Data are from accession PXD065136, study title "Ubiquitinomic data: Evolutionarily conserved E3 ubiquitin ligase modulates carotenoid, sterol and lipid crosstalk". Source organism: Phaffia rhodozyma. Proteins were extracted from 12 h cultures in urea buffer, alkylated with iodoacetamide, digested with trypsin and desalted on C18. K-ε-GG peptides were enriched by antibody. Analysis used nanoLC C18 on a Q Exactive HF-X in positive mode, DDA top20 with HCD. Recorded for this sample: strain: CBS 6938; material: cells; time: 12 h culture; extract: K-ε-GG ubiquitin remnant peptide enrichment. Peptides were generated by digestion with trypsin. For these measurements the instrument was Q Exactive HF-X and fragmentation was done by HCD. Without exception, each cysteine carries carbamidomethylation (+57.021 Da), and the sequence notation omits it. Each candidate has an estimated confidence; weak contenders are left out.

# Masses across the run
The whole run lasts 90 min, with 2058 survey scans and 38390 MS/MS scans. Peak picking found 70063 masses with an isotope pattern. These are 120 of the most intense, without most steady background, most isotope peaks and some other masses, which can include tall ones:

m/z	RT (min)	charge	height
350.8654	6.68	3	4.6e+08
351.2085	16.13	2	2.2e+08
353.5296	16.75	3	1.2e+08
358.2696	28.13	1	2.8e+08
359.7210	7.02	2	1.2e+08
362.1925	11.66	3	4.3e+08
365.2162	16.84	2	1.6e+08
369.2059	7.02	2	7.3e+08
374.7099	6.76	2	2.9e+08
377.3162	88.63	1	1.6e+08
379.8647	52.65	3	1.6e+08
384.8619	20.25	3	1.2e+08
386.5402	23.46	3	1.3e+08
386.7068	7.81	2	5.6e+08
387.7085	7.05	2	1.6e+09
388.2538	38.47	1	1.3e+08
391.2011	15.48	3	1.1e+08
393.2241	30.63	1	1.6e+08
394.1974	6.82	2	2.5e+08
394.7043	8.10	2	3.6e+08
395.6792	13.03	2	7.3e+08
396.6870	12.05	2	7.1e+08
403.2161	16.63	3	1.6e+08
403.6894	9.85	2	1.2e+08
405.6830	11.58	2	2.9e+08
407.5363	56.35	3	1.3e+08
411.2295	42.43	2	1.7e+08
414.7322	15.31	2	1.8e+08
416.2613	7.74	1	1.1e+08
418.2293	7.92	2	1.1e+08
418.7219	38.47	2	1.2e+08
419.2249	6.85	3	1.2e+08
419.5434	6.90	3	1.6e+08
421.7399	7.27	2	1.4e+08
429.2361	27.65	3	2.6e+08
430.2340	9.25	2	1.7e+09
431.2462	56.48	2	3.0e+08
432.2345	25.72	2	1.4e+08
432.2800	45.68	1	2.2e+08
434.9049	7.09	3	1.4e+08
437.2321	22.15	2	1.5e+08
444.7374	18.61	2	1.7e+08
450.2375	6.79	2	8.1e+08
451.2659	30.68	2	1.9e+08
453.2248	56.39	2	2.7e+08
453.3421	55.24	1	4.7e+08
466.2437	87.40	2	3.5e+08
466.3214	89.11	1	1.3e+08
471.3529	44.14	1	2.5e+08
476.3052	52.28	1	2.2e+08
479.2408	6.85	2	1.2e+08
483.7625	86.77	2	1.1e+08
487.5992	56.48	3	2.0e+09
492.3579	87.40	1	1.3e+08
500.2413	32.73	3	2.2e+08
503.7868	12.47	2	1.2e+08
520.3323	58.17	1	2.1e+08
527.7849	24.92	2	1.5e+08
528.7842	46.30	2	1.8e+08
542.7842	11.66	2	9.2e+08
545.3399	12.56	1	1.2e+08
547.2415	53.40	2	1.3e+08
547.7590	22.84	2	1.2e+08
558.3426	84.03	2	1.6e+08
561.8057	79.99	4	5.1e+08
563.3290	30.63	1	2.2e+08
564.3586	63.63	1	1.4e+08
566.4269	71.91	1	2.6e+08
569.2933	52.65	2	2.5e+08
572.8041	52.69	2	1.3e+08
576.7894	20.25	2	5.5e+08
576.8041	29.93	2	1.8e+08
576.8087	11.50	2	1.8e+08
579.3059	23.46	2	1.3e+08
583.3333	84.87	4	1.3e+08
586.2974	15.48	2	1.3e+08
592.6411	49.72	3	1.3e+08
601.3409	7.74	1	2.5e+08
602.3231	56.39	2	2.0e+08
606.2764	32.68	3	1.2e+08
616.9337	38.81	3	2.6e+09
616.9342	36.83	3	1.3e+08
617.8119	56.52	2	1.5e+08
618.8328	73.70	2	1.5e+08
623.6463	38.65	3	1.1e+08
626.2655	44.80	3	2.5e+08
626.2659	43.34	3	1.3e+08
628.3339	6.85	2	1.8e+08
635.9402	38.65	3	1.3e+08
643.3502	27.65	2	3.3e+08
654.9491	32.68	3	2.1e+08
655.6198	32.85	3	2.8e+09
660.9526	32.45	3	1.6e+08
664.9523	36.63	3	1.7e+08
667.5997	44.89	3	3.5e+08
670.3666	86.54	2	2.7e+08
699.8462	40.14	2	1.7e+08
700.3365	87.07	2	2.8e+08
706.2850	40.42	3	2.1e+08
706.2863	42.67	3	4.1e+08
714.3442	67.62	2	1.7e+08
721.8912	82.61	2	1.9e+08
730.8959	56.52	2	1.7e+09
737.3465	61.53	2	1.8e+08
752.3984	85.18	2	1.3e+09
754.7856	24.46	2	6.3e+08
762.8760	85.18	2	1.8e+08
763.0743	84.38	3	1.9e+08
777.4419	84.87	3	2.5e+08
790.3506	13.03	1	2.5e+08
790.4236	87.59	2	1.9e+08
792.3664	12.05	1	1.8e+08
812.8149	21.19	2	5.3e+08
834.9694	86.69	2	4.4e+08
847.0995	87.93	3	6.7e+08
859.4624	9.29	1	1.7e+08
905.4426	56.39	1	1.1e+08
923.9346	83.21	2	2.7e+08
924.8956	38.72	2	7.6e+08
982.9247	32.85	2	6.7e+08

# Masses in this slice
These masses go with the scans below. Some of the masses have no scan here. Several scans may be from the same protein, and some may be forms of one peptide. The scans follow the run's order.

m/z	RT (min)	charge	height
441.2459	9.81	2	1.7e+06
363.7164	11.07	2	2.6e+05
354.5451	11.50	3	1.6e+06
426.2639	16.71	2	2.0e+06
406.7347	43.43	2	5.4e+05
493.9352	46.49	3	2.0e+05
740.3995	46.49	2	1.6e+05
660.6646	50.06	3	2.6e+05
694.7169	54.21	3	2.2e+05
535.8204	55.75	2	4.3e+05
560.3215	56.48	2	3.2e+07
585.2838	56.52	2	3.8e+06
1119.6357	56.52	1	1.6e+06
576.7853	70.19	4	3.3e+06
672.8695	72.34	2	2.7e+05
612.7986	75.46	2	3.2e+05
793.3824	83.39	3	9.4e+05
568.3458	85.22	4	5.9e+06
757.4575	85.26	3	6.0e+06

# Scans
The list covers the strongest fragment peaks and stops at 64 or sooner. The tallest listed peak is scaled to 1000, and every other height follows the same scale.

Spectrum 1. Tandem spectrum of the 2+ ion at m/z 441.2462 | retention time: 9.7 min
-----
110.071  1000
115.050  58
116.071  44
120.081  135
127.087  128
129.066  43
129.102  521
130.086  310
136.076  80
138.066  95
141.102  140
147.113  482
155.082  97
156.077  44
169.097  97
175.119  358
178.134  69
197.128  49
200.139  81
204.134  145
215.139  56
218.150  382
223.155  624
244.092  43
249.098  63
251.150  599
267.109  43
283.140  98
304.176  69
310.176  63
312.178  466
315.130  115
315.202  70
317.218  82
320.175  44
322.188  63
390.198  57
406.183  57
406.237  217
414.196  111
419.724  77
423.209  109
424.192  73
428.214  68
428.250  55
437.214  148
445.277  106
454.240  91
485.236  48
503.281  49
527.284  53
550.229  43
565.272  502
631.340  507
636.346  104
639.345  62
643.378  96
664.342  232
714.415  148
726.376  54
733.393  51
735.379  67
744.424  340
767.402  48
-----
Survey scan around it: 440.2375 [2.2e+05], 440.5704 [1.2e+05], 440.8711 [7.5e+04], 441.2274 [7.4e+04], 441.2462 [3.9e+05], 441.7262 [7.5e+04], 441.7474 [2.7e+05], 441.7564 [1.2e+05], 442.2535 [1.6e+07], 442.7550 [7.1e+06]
Suggested sequence: HLADQVAK
Est. probability: 99%
Competing matches: -
Fragment annotation: {"y1": 147.113, "y2": 218.150, "y3": 317.218, "y4": 445.277, "y6": 631.340, "y7": 744.424, "b2": 251.150, "b3": 322.188, "b4": 437.214, "b5": 565.272, "b5(2+)": 283.140, "b6": 664.342, "b7": 735.379, "y1-H2O": 129.102, "y1-NH3": 130.086, "y2-H2O": 200.139, "y4-NH3": 428.250, "b3-H2O": 304.176, "a2": 223.155, "a6": 636.346, "internal DQ": 244.092, "internal ADQ": 315.130, "internal ADQV": 414.196, "internal LADQ": 428.214, "imm. H": 110.071}

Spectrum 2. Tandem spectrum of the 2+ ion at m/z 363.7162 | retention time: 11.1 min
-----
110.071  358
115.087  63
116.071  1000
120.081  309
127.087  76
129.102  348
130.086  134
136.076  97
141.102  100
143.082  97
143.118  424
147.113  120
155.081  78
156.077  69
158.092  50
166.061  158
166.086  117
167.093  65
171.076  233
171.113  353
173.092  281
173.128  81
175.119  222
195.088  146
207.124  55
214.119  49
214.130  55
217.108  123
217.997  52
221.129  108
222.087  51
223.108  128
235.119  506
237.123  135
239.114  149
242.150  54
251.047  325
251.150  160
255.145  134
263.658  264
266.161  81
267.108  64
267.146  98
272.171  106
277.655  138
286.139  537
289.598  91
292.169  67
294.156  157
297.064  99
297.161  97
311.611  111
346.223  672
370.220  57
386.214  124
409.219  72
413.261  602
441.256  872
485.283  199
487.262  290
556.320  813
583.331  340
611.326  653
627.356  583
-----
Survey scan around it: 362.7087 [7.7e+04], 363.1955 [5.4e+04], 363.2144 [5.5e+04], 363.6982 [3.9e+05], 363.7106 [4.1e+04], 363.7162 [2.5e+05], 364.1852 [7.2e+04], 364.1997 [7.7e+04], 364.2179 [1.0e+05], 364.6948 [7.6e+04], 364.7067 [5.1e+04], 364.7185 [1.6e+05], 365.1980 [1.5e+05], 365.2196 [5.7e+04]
Suggested sequence: VAAVNPR
Est. probability: 99%
Competing matches: -
Fragment annotation: {"y1": 175.119, "y2": 272.171, "y3": 386.214, "y4": 485.283, "y5": 556.320, "y6": 627.356, "b2": 171.113, "b3": 242.150, "y1-NH3": 158.092, "y2-NH3": 255.145, "a2": 143.118}

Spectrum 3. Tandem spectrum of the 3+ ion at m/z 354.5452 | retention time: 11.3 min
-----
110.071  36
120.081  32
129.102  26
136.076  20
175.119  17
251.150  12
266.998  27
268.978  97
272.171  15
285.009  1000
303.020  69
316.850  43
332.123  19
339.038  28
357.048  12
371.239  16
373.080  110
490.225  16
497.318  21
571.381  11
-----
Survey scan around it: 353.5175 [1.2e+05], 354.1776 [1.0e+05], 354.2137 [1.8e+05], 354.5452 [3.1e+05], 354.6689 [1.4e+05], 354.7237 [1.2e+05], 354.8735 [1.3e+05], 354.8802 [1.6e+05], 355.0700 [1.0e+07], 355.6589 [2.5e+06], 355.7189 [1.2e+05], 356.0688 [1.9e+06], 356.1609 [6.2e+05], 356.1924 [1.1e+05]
Suggested sequence: IHVSQPKPR
Est. probability: 90%
Competing matches: -
Fragment annotation: {"y1": 175.119, "y2": 272.171, "y4": 497.318, "y8(3+)": 316.850, "b2": 251.150, "imm. H": 110.071}

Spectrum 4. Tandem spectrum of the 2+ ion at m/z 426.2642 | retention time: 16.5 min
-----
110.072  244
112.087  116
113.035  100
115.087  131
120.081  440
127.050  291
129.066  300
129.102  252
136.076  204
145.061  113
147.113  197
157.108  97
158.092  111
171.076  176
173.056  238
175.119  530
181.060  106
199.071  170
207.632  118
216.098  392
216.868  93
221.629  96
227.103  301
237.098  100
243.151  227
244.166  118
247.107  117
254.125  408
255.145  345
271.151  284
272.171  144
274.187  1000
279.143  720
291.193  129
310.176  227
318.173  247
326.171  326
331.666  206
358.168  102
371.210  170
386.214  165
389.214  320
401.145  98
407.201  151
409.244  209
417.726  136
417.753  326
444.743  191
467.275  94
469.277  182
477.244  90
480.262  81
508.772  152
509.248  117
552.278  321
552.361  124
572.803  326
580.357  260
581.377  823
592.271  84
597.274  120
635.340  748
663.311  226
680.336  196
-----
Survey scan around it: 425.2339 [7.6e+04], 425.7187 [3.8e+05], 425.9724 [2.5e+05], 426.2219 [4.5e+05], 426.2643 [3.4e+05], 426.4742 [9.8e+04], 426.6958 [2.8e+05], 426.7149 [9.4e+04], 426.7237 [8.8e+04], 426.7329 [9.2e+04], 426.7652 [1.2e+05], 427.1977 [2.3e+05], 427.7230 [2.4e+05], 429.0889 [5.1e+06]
Suggested sequence: NRPVIPR
Est. probability: 95%
Competing matches: -
Fragment annotation: {"y1": 175.119, "y2": 272.171, "y5": 581.377, "y5(2+)": 291.193, "b2": 271.151, "b4": 467.275, "b5": 580.357, "y1-H2O": 157.108, "y1-NH3": 158.092, "y2-NH3": 255.145, "b2-NH3": 254.125, "a5": 552.361, "p-NH3(2+)": 417.753, "imm. R-NH3": 112.087}

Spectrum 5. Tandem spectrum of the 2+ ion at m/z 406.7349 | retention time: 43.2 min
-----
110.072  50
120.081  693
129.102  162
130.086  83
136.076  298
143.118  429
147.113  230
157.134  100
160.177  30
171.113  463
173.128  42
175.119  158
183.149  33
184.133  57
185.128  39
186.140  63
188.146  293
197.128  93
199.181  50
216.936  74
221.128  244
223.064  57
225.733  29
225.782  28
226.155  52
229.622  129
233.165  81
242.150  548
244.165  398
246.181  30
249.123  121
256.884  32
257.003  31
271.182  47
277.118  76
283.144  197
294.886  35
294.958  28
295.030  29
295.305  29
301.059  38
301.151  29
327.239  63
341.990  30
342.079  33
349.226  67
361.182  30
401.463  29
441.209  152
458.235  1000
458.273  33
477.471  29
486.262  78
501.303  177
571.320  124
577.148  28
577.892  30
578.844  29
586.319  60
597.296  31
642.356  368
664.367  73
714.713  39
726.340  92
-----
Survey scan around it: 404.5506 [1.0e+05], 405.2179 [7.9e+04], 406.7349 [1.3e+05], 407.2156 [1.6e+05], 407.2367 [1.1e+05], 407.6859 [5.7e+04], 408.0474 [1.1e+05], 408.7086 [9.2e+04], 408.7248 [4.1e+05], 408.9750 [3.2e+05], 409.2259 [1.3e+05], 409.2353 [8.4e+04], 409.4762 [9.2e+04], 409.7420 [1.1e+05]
Suggested sequence: GLAIPGER
Est. probability: 98%
Competing matches: -
Fragment annotation: {"y1": 175.119, "y3": 361.182, "y4": 458.235, "y4(2+)": 229.622, "y5": 571.320, "y6": 642.356, "b2": 171.113, "b3": 242.150, "y4-NH3": 441.209, "a2": 143.118, "internal LA-CO": 157.134, "internal LA": 185.128}

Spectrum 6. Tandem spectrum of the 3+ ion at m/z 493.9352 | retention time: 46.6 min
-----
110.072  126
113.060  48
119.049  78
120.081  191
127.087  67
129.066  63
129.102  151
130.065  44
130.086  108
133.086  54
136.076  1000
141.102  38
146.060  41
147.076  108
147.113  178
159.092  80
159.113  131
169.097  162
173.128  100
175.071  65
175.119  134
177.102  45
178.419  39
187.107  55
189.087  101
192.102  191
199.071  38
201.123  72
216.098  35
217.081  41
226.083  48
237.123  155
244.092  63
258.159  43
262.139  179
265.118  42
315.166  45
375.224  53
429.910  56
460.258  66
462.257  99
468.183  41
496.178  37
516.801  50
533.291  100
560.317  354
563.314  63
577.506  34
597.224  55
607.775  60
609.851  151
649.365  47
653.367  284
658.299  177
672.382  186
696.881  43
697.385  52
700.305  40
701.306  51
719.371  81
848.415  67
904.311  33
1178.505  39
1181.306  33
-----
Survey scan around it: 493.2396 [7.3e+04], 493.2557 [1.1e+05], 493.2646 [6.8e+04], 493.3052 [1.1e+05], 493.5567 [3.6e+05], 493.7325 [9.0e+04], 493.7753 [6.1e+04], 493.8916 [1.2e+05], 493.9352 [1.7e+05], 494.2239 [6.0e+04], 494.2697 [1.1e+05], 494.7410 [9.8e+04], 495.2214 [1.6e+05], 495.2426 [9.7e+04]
Suggested sequence: SSSVSINRPTYLR
Est. probability: 99%
Competing matches: -
Fragment annotation: {"y1": 175.119, "y5": 649.365, "y7(2+)": 460.258, "y8(2+)": 516.801, "y9(2+)": 560.317, "y10(2+)": 609.851, "y11(2+)": 653.367, "y12(2+)": 696.881, "b2": 175.071, "b3-H2O": 244.092, "b7-NH3": 658.299, "a2": 147.076, "internal SIN": 315.166, "imm. Y": 136.076, "y12(2+) isotope": 697.385}
Further peaks fit a co-eluting peptide: YTNDHEWASLDK, charge 3, m/z 493.56; its peaks: y1 147.113, y2 262.139, b2 265.118, y3 375.224, y4 462.257, y5 533.291, y6 719.371, y7 848.415

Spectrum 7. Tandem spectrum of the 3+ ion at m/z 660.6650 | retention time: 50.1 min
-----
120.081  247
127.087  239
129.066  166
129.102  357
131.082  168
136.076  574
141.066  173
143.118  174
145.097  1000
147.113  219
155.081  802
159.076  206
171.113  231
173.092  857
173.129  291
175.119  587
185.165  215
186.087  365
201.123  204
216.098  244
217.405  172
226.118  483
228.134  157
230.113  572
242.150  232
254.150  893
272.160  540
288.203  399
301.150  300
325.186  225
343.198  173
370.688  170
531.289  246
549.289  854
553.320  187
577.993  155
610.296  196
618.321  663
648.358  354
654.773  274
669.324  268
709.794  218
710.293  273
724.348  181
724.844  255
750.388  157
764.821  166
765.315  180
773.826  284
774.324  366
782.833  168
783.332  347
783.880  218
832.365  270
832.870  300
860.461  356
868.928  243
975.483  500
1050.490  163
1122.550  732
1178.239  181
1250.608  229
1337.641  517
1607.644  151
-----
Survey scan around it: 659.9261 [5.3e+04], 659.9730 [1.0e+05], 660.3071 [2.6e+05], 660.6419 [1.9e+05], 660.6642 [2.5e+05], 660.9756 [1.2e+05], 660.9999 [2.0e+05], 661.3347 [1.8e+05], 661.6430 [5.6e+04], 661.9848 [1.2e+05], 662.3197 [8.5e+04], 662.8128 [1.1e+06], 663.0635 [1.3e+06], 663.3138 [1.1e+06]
Suggested sequence: ATAGLTQSQFDK[GG]SNELR
Est. probability: 99%
Competing matches: -
Fragment annotation: {"y1": 175.119, "y2": 288.203, "y4": 531.289, "y5": 618.321, "y6": 860.461, "y7": 975.483, "y8": 1122.550, "y9": 1250.608, "y10": 1337.641, "y10(2+)": 669.324, "y12(2+)": 783.880, "y14(2+)": 868.928, "b2": 173.092, "b4": 301.150, "y11-H2O(2+)": 724.348, "y11-NH3(2+)": 724.844, "b2-H2O": 155.081, "b3-H2O": 226.118, "a2": 145.097, "internal AG": 129.066, "internal GL-CO": 143.118, "internal GL": 171.113, "internal QS": 216.098, "internal TQ": 230.113, "internal AGL": 242.150, "internal GLT-H2O": 254.150, "internal GLT": 272.160, "internal LTQ-H2O": 325.186, "internal LTQ": 343.198, "imm. F": 120.081}

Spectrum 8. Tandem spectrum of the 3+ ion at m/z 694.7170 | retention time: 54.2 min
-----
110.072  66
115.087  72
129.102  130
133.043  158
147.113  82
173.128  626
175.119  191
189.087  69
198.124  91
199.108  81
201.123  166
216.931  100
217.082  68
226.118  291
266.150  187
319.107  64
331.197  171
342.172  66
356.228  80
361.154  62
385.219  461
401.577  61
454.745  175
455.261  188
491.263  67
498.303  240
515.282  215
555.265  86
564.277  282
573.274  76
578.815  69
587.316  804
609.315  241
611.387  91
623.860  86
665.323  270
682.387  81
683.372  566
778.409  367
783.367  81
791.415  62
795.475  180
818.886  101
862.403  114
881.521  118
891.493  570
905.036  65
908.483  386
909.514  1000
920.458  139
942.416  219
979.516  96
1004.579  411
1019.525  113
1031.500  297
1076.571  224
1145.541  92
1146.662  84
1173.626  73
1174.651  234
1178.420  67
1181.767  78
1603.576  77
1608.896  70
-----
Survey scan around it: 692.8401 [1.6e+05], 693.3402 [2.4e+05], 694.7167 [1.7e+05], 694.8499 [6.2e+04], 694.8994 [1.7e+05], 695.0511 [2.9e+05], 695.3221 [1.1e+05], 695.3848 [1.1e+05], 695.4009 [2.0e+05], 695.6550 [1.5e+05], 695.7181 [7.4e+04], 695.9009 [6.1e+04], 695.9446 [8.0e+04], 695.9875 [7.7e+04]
Suggested sequence: SEVRPLLNPPAPQPAPSPSK
Est. probability: 99%
Competing matches: -
Fragment annotation: {"y1": 147.113, "y3": 331.197, "y5": 515.282, "y7": 683.372, "y9": 908.483, "y9(2+)": 454.745, "y10": 979.516, "y11": 1076.571, "y12": 1173.626, "y12(2+)": 587.316, "b2": 217.082, "b6": 682.387, "b7": 795.475, "b8": 909.514, "b8(2+)": 455.261, "b11": 1174.651, "y1-H2O": 129.102, "a2": 189.087, "a8": 881.521, "a11": 1146.662, "internal PQ-CO": 198.124, "internal PQ": 226.118, "internal PPA": 266.150, "internal EVR": 385.219, "internal PPAPQ": 491.263}

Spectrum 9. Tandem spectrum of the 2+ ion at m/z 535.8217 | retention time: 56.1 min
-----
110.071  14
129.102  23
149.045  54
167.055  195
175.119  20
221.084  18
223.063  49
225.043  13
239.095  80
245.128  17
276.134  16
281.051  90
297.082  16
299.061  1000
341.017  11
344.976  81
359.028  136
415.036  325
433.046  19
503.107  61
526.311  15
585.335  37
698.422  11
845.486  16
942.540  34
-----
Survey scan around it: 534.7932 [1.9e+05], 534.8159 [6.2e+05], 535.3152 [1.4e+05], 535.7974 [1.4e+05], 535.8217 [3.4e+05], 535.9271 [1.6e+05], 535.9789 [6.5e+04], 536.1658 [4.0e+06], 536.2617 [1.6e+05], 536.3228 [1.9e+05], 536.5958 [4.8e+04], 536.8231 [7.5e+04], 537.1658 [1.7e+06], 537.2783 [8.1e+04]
Suggested sequence: KPFIPDVVR
Est. probability: 90%
Competing matches: -
Fragment annotation: {"y1": 175.119, "y5": 585.335, "y6": 698.422, "y7": 845.486, "y8": 942.540}

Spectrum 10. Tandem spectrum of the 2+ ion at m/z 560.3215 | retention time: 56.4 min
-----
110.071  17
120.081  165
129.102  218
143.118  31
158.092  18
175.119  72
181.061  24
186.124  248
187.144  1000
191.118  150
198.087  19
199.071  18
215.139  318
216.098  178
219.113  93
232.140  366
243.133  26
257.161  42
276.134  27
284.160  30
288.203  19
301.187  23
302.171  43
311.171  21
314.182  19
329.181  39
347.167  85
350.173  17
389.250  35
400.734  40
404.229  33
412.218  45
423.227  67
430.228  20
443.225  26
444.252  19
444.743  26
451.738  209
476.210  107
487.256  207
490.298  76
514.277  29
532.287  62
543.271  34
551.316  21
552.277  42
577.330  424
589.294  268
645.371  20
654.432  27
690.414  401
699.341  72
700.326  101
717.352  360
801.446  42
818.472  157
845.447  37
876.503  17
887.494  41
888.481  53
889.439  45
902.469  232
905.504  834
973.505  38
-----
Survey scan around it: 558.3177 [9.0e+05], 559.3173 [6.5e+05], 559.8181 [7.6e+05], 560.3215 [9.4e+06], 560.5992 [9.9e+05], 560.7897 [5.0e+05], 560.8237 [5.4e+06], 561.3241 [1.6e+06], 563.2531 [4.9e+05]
Suggested sequence: TLSQLSTTLR
Est. probability: 99%
Competing matches: -
Fragment annotation: {"y1": 175.119, "y2": 288.203, "y3": 389.250, "y4": 490.298, "y5": 577.330, "y6": 690.414, "y7": 818.472, "y8": 905.504, "b2": 215.139, "b3": 302.171, "b4": 430.228, "y1-NH3": 158.092, "y7-NH3": 801.446, "y7-H2O(2+)": 400.734, "y8-H2O": 887.494, "y8-NH3": 888.481, "y8-H2O(2+)": 444.252, "y8-NH3(2+)": 444.743, "b3-H2O": 284.160, "b4-H2O": 412.218, "a2": 187.144, "p-H2O(2+)": 551.316, "internal SQ-H2O": 198.087, "internal SQ": 216.098, "internal LSQ-H2O": 311.171, "internal LSQ": 329.181}

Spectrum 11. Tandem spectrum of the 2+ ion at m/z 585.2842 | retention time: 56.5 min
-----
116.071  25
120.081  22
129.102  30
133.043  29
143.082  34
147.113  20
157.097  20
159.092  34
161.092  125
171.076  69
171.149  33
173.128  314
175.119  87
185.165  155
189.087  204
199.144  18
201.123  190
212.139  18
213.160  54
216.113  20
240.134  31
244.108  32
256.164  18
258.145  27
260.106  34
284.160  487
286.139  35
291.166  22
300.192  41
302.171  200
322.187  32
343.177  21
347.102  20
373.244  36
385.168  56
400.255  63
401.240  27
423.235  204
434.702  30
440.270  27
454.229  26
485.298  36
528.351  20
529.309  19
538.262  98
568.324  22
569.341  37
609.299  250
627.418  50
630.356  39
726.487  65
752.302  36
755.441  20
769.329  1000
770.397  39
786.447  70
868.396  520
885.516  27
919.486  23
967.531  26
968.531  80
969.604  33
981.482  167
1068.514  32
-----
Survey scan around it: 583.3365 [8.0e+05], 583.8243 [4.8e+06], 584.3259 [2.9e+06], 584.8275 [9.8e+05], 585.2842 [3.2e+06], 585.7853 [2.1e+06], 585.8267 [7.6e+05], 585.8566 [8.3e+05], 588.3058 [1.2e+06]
Suggested sequence: TSLVCADTFR
Est. probability: 99%
Competing matches: -
Fragment annotation: {"y1": 175.119, "y2": 322.187, "y3": 423.235, "y4": 538.262, "y5": 609.299, "y6": 769.329, "y6(2+)": 385.168, "y7": 868.396, "y7(2+)": 434.702, "y8": 981.482, "y9": 1068.514, "b2": 189.087, "b3": 302.171, "b4": 401.240, "y6-NH3": 752.302, "b2-H2O": 171.076, "b3-H2O": 284.160, "a2": 161.092, "a4": 373.244, "internal LV-CO": 185.165, "internal LV": 213.160, "internal VC": 260.106, "internal SLV": 300.192, "internal CAD": 347.102, "imm. F": 120.081, "imm. C(cam)": 133.043}
Further peaks fit a co-eluting peptide: SLGWVVKPGVK, charge 2, m/z 585.35; its peaks: y1 147.113, b2 201.123, b3 258.145, y4 400.255, y5 528.351, y6 627.418, y7 726.487

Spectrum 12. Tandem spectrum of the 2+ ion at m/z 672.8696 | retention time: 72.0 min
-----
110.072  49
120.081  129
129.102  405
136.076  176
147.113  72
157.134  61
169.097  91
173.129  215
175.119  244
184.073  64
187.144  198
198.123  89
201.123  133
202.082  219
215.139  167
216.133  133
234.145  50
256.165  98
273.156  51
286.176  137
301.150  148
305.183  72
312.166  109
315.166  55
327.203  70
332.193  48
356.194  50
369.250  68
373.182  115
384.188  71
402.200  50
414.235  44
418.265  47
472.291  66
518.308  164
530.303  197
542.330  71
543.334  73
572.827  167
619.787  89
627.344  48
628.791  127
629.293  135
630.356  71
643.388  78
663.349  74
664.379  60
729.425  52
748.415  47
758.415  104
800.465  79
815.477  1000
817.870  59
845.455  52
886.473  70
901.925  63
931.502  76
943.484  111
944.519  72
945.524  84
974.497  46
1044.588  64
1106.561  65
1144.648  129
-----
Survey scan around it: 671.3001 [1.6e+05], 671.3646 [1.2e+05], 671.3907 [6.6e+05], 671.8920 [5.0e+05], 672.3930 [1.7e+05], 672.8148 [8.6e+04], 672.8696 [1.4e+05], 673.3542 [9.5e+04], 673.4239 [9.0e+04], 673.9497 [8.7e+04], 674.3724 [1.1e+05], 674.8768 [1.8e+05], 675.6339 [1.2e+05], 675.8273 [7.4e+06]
Suggested sequence: SNVLMAVGIQGAGK
Est. probability: 90%
Competing matches: -
Fragment annotation: {"y1": 147.113, "y4": 332.193, "y7": 630.356, "y8": 729.425, "y9": 800.465, "y10": 931.502, "y11": 1044.588, "b2": 202.082, "b3": 301.150, "b4": 414.235, "y1-H2O": 129.102, "y4-NH3": 315.166, "b2-H2O": 184.073, "a3": 273.156}

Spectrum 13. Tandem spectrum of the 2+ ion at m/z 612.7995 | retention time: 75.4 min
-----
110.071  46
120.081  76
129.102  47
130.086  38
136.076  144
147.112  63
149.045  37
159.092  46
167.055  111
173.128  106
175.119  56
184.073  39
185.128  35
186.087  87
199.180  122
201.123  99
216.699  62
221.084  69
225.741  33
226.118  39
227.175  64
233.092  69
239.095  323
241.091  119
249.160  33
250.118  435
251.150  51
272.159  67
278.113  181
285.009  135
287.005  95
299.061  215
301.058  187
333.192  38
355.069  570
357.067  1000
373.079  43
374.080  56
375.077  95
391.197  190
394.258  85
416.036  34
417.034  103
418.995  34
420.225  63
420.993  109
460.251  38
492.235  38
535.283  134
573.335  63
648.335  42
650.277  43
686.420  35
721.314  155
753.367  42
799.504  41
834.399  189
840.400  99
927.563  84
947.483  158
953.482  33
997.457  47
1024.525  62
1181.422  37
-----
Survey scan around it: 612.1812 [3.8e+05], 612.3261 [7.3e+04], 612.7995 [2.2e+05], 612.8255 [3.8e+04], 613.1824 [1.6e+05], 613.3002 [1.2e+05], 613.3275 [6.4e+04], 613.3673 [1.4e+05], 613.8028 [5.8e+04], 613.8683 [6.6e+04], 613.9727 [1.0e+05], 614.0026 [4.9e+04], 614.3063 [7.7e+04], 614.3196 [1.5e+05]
Suggested sequence: NYLLADDSWK
Est. probability: 99%
Competing matches: -
Fragment annotation: {"y1": 147.112, "y2": 333.192, "y3": 420.225, "y5": 650.277, "y6": 721.314, "y7": 834.399, "y8": 947.483, "b2": 278.113, "b3": 391.197, "y1-H2O": 129.102, "y1-NH3": 130.086, "a2": 250.118, "imm. Y": 136.076, "imm. W": 159.092}
Further peaks fit a co-eluting peptide: SIALSYGIMNR, charge 2, m/z 612.82; its peaks: y1 175.119, b2 201.123, b3 272.159, y6 753.367, y7 840.400, y8 953.482, y9 1024.525

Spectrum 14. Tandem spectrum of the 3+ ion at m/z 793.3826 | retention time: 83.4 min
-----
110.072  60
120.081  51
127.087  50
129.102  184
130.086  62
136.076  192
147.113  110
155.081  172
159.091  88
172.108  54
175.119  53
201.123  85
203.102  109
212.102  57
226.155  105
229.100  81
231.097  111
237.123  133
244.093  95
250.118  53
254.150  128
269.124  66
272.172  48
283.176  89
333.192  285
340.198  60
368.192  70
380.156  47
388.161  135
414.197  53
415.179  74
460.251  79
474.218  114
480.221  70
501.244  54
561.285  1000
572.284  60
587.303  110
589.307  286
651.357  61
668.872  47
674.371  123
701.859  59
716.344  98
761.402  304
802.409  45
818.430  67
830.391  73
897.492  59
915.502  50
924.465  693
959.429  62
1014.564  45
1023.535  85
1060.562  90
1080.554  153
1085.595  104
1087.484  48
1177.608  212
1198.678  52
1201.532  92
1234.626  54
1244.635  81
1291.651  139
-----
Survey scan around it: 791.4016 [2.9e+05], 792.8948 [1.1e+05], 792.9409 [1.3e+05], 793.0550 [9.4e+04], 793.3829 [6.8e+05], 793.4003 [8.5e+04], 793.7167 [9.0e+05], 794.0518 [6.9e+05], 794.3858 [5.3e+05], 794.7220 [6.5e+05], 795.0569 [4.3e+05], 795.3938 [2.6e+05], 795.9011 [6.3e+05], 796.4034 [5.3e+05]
Suggested sequence: TEKDIENEQGGPGVYSLPMWK
Est. probability: 99%
Competing matches: -
Fragment annotation: {"y1": 147.113, "y2": 333.192, "y4": 561.285, "y5": 674.371, "y6": 761.402, "y7": 924.465, "y8": 1023.535, "y9": 1080.554, "y10": 1177.608, "y10(2+)": 589.307, "y11": 1234.626, "y12": 1291.651, "b2": 231.097, "b4": 474.218, "b5": 587.303, "b6": 716.344, "b7": 830.391, "b8": 959.429, "b8(2+)": 480.221, "b9": 1087.484, "b11": 1201.532, "y1-H2O": 129.102, "y1-NH3": 130.086, "b4-NH3(2+)": 229.100, "a2": 203.102, "internal GP-CO": 127.087, "internal GP": 155.081, "internal SL": 201.123, "internal GGP": 212.102, "internal EN": 244.093, "internal PGV": 254.150, "internal GGPG": 269.124, "internal PMW": 415.179, "imm. Y": 136.076, "imm. W": 159.091}

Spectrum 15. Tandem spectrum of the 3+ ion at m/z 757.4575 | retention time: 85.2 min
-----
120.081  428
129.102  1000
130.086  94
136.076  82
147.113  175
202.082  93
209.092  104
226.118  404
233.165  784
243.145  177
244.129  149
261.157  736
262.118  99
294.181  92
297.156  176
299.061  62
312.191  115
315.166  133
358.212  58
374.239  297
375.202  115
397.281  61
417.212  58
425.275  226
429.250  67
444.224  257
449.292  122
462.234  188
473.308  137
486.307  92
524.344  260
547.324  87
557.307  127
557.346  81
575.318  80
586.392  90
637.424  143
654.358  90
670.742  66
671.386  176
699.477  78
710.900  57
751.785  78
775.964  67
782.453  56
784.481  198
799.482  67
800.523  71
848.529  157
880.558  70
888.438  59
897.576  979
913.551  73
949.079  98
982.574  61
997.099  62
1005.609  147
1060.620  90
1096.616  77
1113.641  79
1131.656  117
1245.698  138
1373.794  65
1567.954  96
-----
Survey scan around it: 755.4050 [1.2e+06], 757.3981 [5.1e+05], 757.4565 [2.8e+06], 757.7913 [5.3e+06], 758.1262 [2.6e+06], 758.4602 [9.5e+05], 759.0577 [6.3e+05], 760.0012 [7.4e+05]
Suggested sequence: LFNSIKPLFANKPTLLVINK
Est. probability: 99%
Competing matches: -
Fragment annotation: {"y1": 147.113, "y3": 374.239, "y4": 473.308, "y5": 586.392, "y6": 699.477, "y7": 800.523, "y8": 897.576, "y8(2+)": 449.292, "y14": 1567.954, "y14(2+)": 784.481, "y15(2+)": 848.529, "y18(3+)": 670.742, "b2": 261.157, "b3": 375.202, "b4": 462.234, "b5": 575.318, "b8": 913.551, "b9": 1060.620, "b10": 1131.656, "b11": 1245.698, "b12": 1373.794, "b18(2+)": 1005.609, "y1-H2O": 129.102, "y1-NH3": 130.086, "y2-H2O": 243.145, "y2-NH3": 244.129, "y8-NH3": 880.558, "y14-NH3(2+)": 775.964, "b4-H2O": 444.224, "b5-H2O": 557.307, "b7-H2O": 782.453, "b10-H2O": 1113.641, "b18-NH3(2+)": 997.099, "a2": 233.165, "a5": 547.324, "p-NH3(3+)": 751.785, "internal NS": 202.082, "internal FN": 262.118, "internal PTL-H2O": 294.181, "internal NSI-H2O": 297.156, "internal PTL": 312.191, "internal NSI": 315.166, "internal PLF": 358.212, "internal PTLL": 425.275, "internal PLFA": 429.250, "internal KPLF": 486.307, "internal PTLLV": 524.344, "internal PTLLVI": 637.424, "internal PLFANK": 671.386, "imm. F": 120.081}

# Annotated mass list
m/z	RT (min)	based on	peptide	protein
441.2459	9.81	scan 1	HLADQVAK	Nucleolar GTP-binding protein 1 (A0A0F7SWH5)
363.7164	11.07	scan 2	VAAVNPR	Nucleolar GTP-binding protein 1 (A0A0F7SWH5)
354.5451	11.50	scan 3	IHVSQPKPR	Nucleolar GTP-binding protein 1 (A0A0F7SWH5)
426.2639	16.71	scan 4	NRPVIPR	Nucleolar GTP-binding protein 1 (A0A0F7SWH5)
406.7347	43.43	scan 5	GLAIPGER	Nucleolar GTP-binding protein 1 (A0A0F7SWH5)
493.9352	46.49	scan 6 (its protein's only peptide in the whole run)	SSSVSINRPTYLR	Uncharacterized protein (A0A0F7SSZ3) (rests on one peptide)
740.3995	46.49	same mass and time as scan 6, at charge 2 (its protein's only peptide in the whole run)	SSSVSINRPTYLR	Uncharacterized protein (A0A0F7SSZ3) (rests on one peptide)
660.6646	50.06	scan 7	ATAGLTQSQFDK[GG]SNELR	Nucleolar GTP-binding protein 1 (A0A0F7SWH5)
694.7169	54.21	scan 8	SEVRPLLNPPAPQPAPSPSK	signal-recognition-particle GTPase (A0A0F7SS59)
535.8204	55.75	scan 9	KPFIPDVVR	Nucleolar GTP-binding protein 1 (A0A0F7SWH5)
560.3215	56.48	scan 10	TLSQLSTTLR	Nucleolar GTP-binding protein 1 (A0A0F7SWH5)
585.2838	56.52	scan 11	TSLVCADTFR	signal-recognition-particle GTPase (A0A0F7SS59)
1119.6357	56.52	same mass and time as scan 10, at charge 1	TLSQLSTTLR	Nucleolar GTP-binding protein 1 (A0A0F7SWH5)
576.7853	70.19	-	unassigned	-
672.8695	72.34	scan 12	SNVLMAVGIQGAGK	signal-recognition-particle GTPase (A0A0F7SS59)
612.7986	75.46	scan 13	NYLLADDSWK	Nucleolar GTP-binding protein 1 (A0A0F7SWH5)
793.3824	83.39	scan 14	TEKDIENEQGGPGVYSLPMWK	Nucleolar GTP-binding protein 1 (A0A0F7SWH5)
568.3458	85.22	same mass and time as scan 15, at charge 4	LFNSIKPLFANKPTLLVINK	Nucleolar GTP-binding protein 1 (A0A0F7SWH5)
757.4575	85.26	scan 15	LFNSIKPLFANKPTLLVINK	Nucleolar GTP-binding protein 1 (A0A0F7SWH5)

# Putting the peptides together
- Scans 1, 2, 3, 4, 5, 7, 9, 10, 13, 14 and 15: 11 peptides of Nucleolar GTP-binding protein 1 (A0A0F7SWH5, Phaffia rhodozyma). These scans cover residues 103-110, 270-289, 360-368, 374-382, 397-427, 509-515, 521-530, 562-569, 611-617 and 624-640 of its 681 residues.
- Scans 8, 11 and 12: 3 peptides of signal-recognition-particle GTPase (A0A0F7SS59, Phaffia rhodozyma). These scans cover residues 58-77, 121-134 and 152-161 of its 617 residues.